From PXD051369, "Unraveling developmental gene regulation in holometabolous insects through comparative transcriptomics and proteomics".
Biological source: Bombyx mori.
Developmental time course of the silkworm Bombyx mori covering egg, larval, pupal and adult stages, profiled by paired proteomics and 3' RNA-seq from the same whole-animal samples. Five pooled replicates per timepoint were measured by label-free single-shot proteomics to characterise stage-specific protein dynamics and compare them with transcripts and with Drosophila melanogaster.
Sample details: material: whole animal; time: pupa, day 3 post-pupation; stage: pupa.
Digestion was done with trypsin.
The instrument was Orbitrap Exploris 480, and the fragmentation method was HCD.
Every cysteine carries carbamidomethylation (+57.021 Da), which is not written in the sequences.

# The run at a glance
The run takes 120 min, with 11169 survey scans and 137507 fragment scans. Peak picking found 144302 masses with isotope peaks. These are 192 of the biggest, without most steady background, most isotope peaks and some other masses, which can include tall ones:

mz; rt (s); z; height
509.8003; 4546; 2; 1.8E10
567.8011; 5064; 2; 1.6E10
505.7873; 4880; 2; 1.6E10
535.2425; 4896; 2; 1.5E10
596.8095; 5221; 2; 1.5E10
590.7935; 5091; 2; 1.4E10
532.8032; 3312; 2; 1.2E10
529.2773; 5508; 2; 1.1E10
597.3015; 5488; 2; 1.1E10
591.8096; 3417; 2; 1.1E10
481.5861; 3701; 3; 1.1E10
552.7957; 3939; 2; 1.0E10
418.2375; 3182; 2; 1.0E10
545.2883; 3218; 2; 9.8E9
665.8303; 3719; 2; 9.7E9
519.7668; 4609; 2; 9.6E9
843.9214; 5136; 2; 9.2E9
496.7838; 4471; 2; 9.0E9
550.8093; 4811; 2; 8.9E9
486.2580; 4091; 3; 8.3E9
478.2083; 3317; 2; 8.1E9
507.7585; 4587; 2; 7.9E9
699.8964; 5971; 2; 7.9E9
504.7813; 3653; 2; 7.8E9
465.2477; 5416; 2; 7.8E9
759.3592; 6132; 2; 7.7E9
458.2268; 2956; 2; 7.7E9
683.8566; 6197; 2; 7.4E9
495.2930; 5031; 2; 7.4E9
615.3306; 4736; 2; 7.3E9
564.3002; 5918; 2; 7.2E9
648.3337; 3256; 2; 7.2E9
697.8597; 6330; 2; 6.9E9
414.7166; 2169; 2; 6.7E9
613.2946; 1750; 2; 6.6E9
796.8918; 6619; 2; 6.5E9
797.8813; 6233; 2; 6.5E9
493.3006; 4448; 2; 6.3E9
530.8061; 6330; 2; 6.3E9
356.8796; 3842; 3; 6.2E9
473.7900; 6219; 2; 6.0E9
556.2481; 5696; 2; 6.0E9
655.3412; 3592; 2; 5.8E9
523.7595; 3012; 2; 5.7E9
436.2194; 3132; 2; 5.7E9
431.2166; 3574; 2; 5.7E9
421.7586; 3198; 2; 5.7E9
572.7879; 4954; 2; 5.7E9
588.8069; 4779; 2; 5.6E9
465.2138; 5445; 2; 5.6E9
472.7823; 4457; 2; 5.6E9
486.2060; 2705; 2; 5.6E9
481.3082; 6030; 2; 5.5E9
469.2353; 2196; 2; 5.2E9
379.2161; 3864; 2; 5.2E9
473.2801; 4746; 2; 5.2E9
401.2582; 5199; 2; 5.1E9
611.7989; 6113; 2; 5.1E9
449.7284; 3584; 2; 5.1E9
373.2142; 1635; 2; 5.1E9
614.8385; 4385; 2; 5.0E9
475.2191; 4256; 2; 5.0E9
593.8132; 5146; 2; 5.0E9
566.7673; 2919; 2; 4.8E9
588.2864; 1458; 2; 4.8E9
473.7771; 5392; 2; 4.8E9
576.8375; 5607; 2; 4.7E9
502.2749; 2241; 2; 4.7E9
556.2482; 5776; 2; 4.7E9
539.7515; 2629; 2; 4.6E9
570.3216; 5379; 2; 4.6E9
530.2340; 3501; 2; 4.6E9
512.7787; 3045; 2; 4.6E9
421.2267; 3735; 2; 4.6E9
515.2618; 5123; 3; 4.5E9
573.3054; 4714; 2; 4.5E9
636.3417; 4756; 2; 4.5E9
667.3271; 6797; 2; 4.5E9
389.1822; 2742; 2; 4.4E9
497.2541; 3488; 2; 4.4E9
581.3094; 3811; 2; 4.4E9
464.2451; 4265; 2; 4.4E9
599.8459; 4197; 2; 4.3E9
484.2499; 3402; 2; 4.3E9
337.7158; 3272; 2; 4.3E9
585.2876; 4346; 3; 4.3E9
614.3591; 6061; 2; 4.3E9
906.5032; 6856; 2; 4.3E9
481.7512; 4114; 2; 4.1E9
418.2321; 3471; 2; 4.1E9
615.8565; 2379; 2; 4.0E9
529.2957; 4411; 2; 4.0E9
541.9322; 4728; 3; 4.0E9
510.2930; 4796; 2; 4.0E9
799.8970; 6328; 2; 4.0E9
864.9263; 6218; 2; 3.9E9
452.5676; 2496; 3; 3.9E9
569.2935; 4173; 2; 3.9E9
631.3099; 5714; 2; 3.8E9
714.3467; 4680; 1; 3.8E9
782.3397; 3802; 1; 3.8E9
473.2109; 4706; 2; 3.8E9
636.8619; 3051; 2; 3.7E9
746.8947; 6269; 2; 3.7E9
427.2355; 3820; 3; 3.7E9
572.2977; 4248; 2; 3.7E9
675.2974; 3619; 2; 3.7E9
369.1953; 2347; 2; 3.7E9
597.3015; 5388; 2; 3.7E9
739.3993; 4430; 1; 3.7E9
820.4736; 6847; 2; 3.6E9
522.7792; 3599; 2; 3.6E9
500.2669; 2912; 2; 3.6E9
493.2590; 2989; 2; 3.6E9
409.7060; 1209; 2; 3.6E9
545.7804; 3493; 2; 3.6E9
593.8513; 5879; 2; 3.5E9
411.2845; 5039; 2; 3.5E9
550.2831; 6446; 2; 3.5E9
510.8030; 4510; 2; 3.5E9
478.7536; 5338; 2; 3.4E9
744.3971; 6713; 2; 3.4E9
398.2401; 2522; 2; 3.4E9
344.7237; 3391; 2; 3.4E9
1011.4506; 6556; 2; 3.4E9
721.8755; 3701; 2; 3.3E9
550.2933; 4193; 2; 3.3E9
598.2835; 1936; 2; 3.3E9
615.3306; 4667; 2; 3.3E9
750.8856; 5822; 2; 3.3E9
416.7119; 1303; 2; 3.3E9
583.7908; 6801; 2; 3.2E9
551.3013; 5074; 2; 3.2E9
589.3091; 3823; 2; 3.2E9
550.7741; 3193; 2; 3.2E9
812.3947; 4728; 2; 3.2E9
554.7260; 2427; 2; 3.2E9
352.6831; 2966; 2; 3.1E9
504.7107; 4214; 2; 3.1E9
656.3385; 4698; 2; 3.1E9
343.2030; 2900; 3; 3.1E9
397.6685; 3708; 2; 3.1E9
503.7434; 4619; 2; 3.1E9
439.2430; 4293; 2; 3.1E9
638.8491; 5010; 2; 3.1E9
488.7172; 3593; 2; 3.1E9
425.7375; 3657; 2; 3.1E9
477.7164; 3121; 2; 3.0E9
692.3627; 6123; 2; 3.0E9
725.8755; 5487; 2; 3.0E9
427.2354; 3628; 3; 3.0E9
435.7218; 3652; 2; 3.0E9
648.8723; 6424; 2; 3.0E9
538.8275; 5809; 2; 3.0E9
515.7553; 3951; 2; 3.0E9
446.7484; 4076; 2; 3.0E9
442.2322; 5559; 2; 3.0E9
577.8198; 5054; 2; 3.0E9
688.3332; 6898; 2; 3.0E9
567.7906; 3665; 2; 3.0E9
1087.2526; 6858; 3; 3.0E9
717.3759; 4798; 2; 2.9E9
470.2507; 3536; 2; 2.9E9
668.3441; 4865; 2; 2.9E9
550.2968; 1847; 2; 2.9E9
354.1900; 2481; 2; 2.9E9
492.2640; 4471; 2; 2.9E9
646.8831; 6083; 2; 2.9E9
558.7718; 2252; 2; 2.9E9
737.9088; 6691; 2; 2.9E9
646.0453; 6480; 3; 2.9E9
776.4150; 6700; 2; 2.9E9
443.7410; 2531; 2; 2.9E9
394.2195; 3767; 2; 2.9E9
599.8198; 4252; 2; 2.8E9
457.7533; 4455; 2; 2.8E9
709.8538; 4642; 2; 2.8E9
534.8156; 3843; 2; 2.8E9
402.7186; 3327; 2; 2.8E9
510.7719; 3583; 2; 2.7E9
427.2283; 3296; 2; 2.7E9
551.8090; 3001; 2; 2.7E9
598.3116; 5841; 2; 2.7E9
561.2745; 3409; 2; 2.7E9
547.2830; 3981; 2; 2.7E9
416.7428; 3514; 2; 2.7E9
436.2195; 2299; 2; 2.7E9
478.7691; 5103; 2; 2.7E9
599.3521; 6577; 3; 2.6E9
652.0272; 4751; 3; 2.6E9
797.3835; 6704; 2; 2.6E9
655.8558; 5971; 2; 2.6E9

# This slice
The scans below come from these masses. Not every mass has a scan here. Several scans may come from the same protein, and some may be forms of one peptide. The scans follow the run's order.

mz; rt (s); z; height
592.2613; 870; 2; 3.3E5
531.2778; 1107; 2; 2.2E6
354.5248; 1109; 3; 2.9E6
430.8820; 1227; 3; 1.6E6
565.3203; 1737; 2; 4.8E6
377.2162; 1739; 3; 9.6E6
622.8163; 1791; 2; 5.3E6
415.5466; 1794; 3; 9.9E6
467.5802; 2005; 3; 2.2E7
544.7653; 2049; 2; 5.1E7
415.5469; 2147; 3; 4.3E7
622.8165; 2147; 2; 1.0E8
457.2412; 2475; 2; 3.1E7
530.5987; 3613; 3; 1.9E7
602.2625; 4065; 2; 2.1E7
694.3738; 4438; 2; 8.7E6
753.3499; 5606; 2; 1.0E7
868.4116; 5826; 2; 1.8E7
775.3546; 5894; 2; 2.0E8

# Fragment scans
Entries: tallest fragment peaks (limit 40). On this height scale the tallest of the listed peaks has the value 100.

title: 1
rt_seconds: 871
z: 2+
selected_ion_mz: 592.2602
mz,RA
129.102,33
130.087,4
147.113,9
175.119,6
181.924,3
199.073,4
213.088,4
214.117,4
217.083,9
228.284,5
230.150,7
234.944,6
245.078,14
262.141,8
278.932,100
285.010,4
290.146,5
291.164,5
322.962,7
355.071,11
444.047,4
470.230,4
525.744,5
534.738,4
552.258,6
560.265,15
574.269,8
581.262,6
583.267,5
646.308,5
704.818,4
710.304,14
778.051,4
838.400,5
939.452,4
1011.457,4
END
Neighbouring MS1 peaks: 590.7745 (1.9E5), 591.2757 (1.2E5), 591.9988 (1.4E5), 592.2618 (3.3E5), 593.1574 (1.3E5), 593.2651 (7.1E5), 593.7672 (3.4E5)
Sequence: DETKETAM(ox)DK
How sure: very strong
Other possibilities: none close
Annotation: 129.102 [y1-H2O] | 130.087 [y1-NH3] | 147.113 [y1] | 217.083 [a2] | 245.078 [b2] | 262.141 [y2] | 470.230 [y8++] | 525.744 [y9-H2O++] | 560.265 [precursor-CH4SO++] | 581.262 [y5] | 646.308 [y6-CH4SO] | 710.304 [y6] | 838.400 [y7] | 939.452 [y8]

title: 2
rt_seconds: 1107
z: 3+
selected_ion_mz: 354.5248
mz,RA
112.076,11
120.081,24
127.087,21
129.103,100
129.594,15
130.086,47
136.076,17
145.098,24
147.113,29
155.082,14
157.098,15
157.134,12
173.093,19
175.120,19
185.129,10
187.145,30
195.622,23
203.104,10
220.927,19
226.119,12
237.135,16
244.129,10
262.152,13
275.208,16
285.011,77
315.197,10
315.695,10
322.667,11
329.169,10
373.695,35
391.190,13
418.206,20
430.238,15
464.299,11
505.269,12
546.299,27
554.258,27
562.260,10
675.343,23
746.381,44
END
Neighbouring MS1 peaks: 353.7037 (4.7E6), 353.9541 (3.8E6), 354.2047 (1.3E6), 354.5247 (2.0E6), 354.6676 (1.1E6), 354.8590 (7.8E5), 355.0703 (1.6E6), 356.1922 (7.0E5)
Sequence: TTLAEKNER
How sure: very strong
Other possibilities: none close
Annotation: 175.120 [y1] | 203.104 [b2] | 329.169 [y5-H2O++] | 373.695 [y6++] | 418.206 [y3] | 430.238 [y7++] | 546.299 [y4] | 675.343 [y5] | 746.381 [y6]

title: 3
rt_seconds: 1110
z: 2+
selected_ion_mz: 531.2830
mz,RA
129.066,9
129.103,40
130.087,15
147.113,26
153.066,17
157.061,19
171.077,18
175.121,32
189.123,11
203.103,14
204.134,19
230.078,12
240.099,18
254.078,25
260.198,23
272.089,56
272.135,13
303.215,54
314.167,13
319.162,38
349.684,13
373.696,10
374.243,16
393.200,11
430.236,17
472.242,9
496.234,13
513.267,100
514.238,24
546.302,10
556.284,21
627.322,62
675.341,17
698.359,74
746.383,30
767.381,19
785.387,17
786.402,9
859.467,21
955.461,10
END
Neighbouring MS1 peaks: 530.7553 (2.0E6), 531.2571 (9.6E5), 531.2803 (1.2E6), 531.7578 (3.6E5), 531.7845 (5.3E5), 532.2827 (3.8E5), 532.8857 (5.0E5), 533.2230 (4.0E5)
The same neutral mass as scan 2, at another charge and at about the same time. Shared peaks include that scan's b2, y1, y4, y5, y6, y6++ and y7++.
Sequence: TTLAEKNER
How sure: very strong
Other possibilities: none close
Annotation: 175.121 [y1] | 203.103 [b2] | 373.696 [y6++] | 430.236 [y7++] | 546.302 [y4] | 675.341 [y5] | 746.383 [y6] | 859.467 [y7]

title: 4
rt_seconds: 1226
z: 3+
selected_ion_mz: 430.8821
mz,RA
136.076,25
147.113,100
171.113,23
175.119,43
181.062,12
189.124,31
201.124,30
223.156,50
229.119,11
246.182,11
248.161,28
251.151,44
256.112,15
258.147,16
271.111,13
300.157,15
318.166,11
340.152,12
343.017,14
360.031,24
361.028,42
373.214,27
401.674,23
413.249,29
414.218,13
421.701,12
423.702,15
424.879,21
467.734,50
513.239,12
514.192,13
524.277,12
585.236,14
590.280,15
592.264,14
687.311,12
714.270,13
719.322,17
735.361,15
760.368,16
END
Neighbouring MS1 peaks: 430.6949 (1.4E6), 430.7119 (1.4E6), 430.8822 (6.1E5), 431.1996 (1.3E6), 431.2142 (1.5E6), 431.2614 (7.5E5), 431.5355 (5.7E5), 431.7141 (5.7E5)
Sequence: QDLAQSRDETK
How sure: very strong
Other possibilities: none close
Annotation: 147.113 [y1] | 248.161 [y2] | 300.157 [int(DLA)] | 340.152 [b3-NH3] | 423.702 [y7-NH3++] | 424.879 [precursor-H2O+++] | 467.734 [y8++] | 513.239 [b9-H2O++] | 524.277 [y9++] | 735.361 [y6]

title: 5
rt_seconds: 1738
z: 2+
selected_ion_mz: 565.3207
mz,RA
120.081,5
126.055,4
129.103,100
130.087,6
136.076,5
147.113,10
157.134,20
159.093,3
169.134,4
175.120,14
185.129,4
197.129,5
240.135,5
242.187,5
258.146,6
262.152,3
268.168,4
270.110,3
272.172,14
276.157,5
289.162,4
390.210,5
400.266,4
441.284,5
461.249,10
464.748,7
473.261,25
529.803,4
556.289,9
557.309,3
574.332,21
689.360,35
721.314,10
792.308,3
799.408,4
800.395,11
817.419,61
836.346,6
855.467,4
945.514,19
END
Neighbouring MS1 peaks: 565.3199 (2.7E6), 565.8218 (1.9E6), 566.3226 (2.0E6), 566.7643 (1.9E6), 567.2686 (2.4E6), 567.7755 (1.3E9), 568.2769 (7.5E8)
Sequence: ALKQDLAQSR
How sure: very strong
Other possibilities: none close
Annotation: 157.134 [a2] | 175.120 [y1] | 185.129 [b2] | 242.187 [int(LK)] | 262.152 [y2] | 390.210 [y3] | 441.284 [b4] | 461.249 [y4] | 464.748 [y8-NH3++] | 473.261 [y8++] | 529.803 [y9++] | 557.309 [y5-NH3] | 574.332 [y5] | 689.360 [y6] | 799.408 [y7-H2O] | 800.395 [y7-NH3] | 817.419 [y7] | 945.514 [y8]

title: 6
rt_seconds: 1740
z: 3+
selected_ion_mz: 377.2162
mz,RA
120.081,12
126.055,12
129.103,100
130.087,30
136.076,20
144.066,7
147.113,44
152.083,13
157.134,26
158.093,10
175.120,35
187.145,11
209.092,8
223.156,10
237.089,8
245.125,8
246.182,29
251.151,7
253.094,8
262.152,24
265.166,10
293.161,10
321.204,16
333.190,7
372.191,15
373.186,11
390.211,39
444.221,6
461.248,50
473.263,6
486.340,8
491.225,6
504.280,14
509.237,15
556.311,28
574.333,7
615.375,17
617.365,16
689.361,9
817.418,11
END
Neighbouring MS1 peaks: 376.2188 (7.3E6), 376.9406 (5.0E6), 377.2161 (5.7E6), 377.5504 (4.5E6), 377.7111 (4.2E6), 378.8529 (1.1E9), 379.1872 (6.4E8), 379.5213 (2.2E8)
The same neutral mass as scan 5, in a different charge state and at about the same time. The peaks in common include that scan's y1, y2, y3, y4, y5, y6, y7 and y8++.
Sequence: ALKQDLAQSR
How sure: very strong
Other possibilities: none close
Annotation: 157.134 [a2] | 158.093 [y1-NH3] | 175.120 [y1] | 245.125 [y2-NH3] | 262.152 [y2] | 372.191 [int(KQD)] | 373.186 [y3-NH3] | 390.211 [y3] | 444.221 [y4-NH3] | 461.248 [y4] | 473.263 [y8++] | 556.311 [b5] | 574.333 [y5] | 689.361 [y6] | 817.418 [y7]

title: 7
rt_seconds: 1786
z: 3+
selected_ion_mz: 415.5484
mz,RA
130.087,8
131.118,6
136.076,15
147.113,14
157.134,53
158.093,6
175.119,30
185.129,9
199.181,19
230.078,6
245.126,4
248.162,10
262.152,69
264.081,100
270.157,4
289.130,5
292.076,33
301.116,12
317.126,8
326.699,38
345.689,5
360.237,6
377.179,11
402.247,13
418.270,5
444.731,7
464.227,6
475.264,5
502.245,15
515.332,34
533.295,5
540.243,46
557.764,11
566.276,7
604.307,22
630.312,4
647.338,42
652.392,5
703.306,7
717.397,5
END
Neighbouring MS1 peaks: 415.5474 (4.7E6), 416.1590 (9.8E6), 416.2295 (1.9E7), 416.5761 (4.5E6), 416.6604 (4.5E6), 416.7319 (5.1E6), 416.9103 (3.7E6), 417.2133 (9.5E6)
Sequence: LQDEVEEARR
How sure: strong
Other possibilities: none close
Annotation: 158.093 [y1-NH3] | 175.119 [y1] | 444.731 [y7++] | 502.245 [y8++] | 557.764 [y9-NH3++] | 566.276 [y9++]

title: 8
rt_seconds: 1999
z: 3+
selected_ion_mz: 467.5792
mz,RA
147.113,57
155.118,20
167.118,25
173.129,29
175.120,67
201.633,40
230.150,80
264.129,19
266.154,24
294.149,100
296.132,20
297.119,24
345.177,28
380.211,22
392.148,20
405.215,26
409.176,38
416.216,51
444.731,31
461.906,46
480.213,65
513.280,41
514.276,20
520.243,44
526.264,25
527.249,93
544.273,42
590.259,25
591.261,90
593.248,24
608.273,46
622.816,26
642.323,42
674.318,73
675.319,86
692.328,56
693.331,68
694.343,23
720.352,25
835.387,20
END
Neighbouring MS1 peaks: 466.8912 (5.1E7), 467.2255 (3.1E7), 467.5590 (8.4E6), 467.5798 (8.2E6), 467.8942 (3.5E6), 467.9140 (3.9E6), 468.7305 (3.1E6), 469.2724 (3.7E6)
Sequence: RLQDEVEEARR
How sure: very strong
Other possibilities: none close
Annotation: 175.120 [y1] | 201.633 [y3++] | 266.154 [y4++] | 380.211 [y6++] | 444.731 [y7++] | 461.906 [precursor-NH3+++] | 513.280 [b4] | 514.276 [y4-NH3] | 527.249 [b9-NH3++] | 622.816 [y10++] | 642.323 [b5]

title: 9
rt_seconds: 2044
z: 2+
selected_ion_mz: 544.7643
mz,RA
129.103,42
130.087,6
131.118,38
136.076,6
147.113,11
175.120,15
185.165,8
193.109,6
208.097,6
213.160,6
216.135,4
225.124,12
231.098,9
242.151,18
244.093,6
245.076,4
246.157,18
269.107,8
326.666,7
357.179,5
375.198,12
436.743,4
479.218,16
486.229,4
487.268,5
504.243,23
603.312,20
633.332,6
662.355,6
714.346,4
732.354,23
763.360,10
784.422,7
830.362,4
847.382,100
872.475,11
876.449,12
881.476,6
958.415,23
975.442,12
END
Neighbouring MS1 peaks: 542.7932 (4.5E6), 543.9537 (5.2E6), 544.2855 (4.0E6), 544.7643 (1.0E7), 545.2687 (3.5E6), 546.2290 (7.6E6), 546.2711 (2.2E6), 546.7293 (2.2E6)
Sequence: LQDEVEEAR
How sure: very strong
Other possibilities: none close
Annotation: 175.120 [y1] | 225.124 [b2-NH3] | 242.151 [b2] | 244.093 [int(QD)] | 245.076 [int(DE)] | 246.157 [y2] | 357.179 [b3] | 375.198 [y3] | 479.218 [y8-H2O++] | 486.229 [y4-H2O] | 504.243 [y4] | 603.312 [y5] | 714.346 [y6-H2O] | 732.354 [y6] | 830.362 [y7-NH3] | 847.382 [y7] | 958.415 [y8-NH3] | 975.442 [y8]

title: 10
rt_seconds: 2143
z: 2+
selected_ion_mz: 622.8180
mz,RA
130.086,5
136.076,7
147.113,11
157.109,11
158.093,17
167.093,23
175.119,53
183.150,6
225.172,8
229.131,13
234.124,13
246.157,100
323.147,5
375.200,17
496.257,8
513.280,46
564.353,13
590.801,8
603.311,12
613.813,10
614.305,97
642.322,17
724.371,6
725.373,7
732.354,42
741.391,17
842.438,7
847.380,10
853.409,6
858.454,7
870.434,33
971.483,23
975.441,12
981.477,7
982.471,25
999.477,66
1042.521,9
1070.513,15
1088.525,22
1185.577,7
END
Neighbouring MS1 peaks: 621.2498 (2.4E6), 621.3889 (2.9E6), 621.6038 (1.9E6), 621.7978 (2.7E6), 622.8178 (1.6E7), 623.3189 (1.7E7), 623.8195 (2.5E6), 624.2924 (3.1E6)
Relative to scan 8, the neutral mass is about 156.09 Da lighter. The peaks in common include scan 8's b4, b5 and y1.
Sequence: RLQDEVEEAR
How sure: very strong
Other possibilities: none close
Annotation: 157.109 [y1-H2O] | 158.093 [y1-NH3] | 175.119 [y1] | 229.131 [y2-NH3] | 246.157 [y2] | 375.200 [y3] | 496.257 [b4-NH3] | 513.280 [b4] | 603.311 [y5] | 613.813 [precursor-H2O++] | 614.305 [precursor-NH3++] | 642.322 [b5] | 724.371 [b6-NH3] | 732.354 [y6] | 741.391 [b6] | 842.438 [a7] | 847.380 [y7] | 853.409 [b7-NH3] | 870.434 [b7] | 971.483 [a8] | 975.441 [y8] | 999.477 [b8] | 1042.521 [a9] | 1070.513 [b9] | 1088.525 [y9]

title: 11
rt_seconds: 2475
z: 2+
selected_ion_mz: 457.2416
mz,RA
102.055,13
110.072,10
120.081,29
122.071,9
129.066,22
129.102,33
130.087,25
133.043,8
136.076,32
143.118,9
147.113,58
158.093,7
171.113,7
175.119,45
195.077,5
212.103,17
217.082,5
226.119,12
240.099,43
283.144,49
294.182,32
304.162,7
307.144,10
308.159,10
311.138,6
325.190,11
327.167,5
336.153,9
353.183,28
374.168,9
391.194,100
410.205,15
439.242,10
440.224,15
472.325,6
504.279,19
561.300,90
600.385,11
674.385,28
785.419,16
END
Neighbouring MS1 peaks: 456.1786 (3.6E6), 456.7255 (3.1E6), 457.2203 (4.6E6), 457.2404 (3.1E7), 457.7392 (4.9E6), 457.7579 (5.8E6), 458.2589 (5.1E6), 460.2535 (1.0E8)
Sequence: (pyro)-QLANIESR
How sure: very weak
Other possibilities: none close
Annotation: 102.055 [imm. E] | 158.093 [y1-NH3] | 175.119 [y1] | 374.168 [y3-NH3] | 391.194 [y3] | 410.205 [b4] | 504.279 [y4] | 785.419 [y7-NH3]

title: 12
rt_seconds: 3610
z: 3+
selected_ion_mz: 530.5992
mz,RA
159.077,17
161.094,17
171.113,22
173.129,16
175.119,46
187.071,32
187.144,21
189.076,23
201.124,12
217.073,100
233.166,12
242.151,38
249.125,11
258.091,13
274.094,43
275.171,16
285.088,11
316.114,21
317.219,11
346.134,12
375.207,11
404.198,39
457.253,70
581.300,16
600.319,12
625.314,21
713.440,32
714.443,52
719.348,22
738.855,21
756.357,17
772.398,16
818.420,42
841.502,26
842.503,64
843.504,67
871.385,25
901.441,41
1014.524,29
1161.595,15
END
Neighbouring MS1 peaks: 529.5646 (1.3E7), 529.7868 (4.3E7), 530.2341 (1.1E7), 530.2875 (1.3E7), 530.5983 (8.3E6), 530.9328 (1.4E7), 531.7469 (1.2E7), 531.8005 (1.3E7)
Sequence: LGEEFIEERPDGAK
How sure: very strong
Other possibilities: none close
Annotation: 171.113 [b2] | 201.124 [y2-NH3] | 275.171 [y3] | 581.300 [y10++] | 738.855 [y13++] | 772.398 [y7] | 901.441 [y8] | 1014.524 [y9] | 1161.595 [y10]

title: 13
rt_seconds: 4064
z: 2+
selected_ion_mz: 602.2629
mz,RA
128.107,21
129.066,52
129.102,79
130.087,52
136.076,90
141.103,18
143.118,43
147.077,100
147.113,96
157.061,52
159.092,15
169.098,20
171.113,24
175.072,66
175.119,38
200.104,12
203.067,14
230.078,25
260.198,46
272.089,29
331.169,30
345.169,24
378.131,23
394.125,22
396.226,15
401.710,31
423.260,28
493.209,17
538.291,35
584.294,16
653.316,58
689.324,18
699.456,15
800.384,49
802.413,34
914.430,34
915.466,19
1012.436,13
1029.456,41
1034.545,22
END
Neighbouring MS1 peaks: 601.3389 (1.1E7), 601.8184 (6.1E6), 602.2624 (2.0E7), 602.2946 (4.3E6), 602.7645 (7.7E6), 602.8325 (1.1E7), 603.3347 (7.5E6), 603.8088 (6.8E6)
Sequence: SSDNFDDYLK
How sure: very strong
Other possibilities: none close
Annotation: 129.102 [y1-H2O] | 130.087 [y1-NH3] | 136.076 [imm. Y] | 147.077 [a2] | 147.113 [y1] | 157.061 [b2-H2O] | 175.072 [b2] | 203.067 [int(SD)] | 230.078 [int(DN)] | 260.198 [y2] | 272.089 [b3-H2O] | 378.131 [int(FDD)] | 394.125 [int(DDY)] | 423.260 [y3] | 538.291 [y4] | 653.316 [y5] | 800.384 [y6] | 914.430 [y7] | 1012.436 [y8-NH3] | 1029.456 [y8]

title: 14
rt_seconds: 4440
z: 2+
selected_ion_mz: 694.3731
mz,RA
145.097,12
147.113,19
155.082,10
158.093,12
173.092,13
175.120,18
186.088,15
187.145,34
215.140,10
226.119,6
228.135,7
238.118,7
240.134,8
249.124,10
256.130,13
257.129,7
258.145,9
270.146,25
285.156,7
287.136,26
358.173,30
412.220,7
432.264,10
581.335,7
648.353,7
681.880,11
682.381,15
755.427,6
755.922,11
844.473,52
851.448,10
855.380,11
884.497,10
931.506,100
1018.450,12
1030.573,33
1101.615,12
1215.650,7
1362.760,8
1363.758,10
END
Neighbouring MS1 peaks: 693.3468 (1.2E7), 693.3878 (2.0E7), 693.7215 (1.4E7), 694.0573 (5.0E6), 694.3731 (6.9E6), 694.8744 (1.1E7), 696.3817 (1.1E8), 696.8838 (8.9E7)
Sequence: TANAVSPVCVLTR
How sure: very strong
Other possibilities: none close
Annotation: 145.097 [a2] | 155.082 [b2-H2O] | 158.093 [y1-NH3] | 173.092 [b2] | 175.120 [y1] | 186.088 [int(AN)] | 187.145 [int(LT-CO)] | 215.140 [int(LT)] | 240.134 [int(AVS-H2O)] | 258.145 [int(AVS)] | 285.156 [int(NAV)] | 287.136 [b3] | 358.173 [b4] | 648.353 [y5] | 844.473 [y7] | 931.506 [y8] | 1030.573 [y9] | 1101.615 [y10] | 1215.650 [y11]

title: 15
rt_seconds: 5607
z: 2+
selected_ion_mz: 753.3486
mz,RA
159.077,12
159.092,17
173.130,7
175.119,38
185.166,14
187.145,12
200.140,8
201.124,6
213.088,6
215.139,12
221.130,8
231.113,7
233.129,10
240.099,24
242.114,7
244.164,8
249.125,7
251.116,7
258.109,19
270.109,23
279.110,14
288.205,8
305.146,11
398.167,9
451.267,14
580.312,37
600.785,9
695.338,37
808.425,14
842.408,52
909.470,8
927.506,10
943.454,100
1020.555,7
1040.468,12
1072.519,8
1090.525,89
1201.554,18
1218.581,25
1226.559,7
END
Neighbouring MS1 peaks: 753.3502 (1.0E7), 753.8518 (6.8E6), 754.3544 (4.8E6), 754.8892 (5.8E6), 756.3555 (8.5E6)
Sequence: GTEQFTFDEYLR
How sure: very strong
Other possibilities: none close
Annotation: 159.077 [b2] | 175.119 [y1] | 221.130 [int(FT-CO)] | 231.113 [int(FT-H2O)] | 240.099 [int(EQ-H2O)] | 249.125 [int(FT)] | 258.109 [int(EQ)] | 270.109 [b3-H2O] | 288.205 [y2] | 398.167 [b4-H2O] | 451.267 [y3] | 580.312 [y4] | 600.785 [y9-H2O++] | 695.338 [y5] | 842.408 [y6] | 943.454 [y7] | 1072.519 [y8-H2O] | 1090.525 [y8] | 1201.554 [y9-NH3] | 1218.581 [y9]

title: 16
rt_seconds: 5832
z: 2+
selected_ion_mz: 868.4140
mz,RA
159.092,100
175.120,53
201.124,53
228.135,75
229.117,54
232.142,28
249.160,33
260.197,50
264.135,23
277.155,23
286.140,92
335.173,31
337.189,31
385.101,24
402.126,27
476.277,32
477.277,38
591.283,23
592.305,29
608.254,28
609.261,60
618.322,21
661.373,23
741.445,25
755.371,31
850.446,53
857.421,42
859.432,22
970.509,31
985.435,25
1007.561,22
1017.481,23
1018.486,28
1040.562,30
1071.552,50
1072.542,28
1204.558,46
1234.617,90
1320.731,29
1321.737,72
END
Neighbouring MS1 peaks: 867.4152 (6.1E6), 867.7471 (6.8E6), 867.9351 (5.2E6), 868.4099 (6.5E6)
Sequence: DNDGVYTLTMTTTFR picked at isotope +1
How sure: strong
Other possibilities: none close
Annotation: 175.120 [y1] | 385.101 [b4-NH3] | 402.126 [b4] | 857.421 [y7] | 970.509 [y8] | 1071.552 [y9] | 1234.617 [y10]

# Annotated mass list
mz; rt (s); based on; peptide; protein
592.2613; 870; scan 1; DETKETAM(ox)DK; Moesin/ezrin/radixin homolog 1 (A0A8R1WN82)
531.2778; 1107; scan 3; TTLAEKNER; Moesin/ezrin/radixin homolog 1 (A0A8R1WN82)
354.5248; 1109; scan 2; TTLAEKNER; Moesin/ezrin/radixin homolog 1 (A0A8R1WN82)
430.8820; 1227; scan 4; QDLAQSRDETK; Moesin/ezrin/radixin homolog 1 (A0A8R1WN82)
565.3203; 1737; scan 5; ALKQDLAQSR; Moesin/ezrin/radixin homolog 1 (A0A8R1WN82)
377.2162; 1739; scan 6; ALKQDLAQSR; Moesin/ezrin/radixin homolog 1 (A0A8R1WN82)
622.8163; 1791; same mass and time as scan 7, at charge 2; LQDEVEEARR; Moesin/ezrin/radixin homolog 1 (A0A8R1WN82)
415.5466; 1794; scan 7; LQDEVEEARR; Moesin/ezrin/radixin homolog 1 (A0A8R1WN82)
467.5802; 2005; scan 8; RLQDEVEEARR; Moesin/ezrin/radixin homolog 1 (A0A8R1WN82)
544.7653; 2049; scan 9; LQDEVEEAR; Moesin/ezrin/radixin homolog 1 (A0A8R1WN82)
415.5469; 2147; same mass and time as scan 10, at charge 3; RLQDEVEEAR; Moesin/ezrin/radixin homolog 1 (A0A8R1WN82)
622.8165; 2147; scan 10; RLQDEVEEAR; Moesin/ezrin/radixin homolog 1 (A0A8R1WN82)
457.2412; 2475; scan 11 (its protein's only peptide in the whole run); (pyro)-QLANIESR (only a guess); Coiled-coil domain-containing protein 51 (A0A8R2GC03), if the peptide is right (rests on one peptide)
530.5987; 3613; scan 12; LGEEFIEERPDGAK; Cytosolic fatty-acid binding proteins domain-containing protein (A0A8R2AIM7)
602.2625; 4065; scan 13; SSDNFDDYLK; Cytosolic fatty-acid binding proteins domain-containing protein (A0A8R2AIM7)
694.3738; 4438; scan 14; TANAVSPVCVLTR; Cytosolic fatty-acid binding proteins domain-containing protein (A0A8R2AIM7)
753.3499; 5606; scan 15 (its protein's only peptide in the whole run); GTEQFTFDEYLR; Adenosine deaminase (A0A8R2M276) (rests on one peptide)
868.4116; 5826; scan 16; DNDGVYTLTMTTTFR picked at isotope +1; Cytosolic fatty-acid binding proteins domain-containing protein (A0A8R2AIM7)
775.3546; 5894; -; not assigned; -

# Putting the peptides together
- Scans 1, 2, 3, 4, 5, 6, 7, 8, 9 and 10: 8 peptides of Moesin/ezrin/radixin homolog 1 (A0A8R1WN82). These scans cover residues 440-450, 506-514 and 521-540 of its 574 residues.
- Scans 12, 13, 14 and 16: 4 peptides of Cytosolic fatty-acid binding proteins domain-containing protein (A0A8R2AIM7). These scans cover residues 37-46, 57-84 and 92-105 of its 161 residues.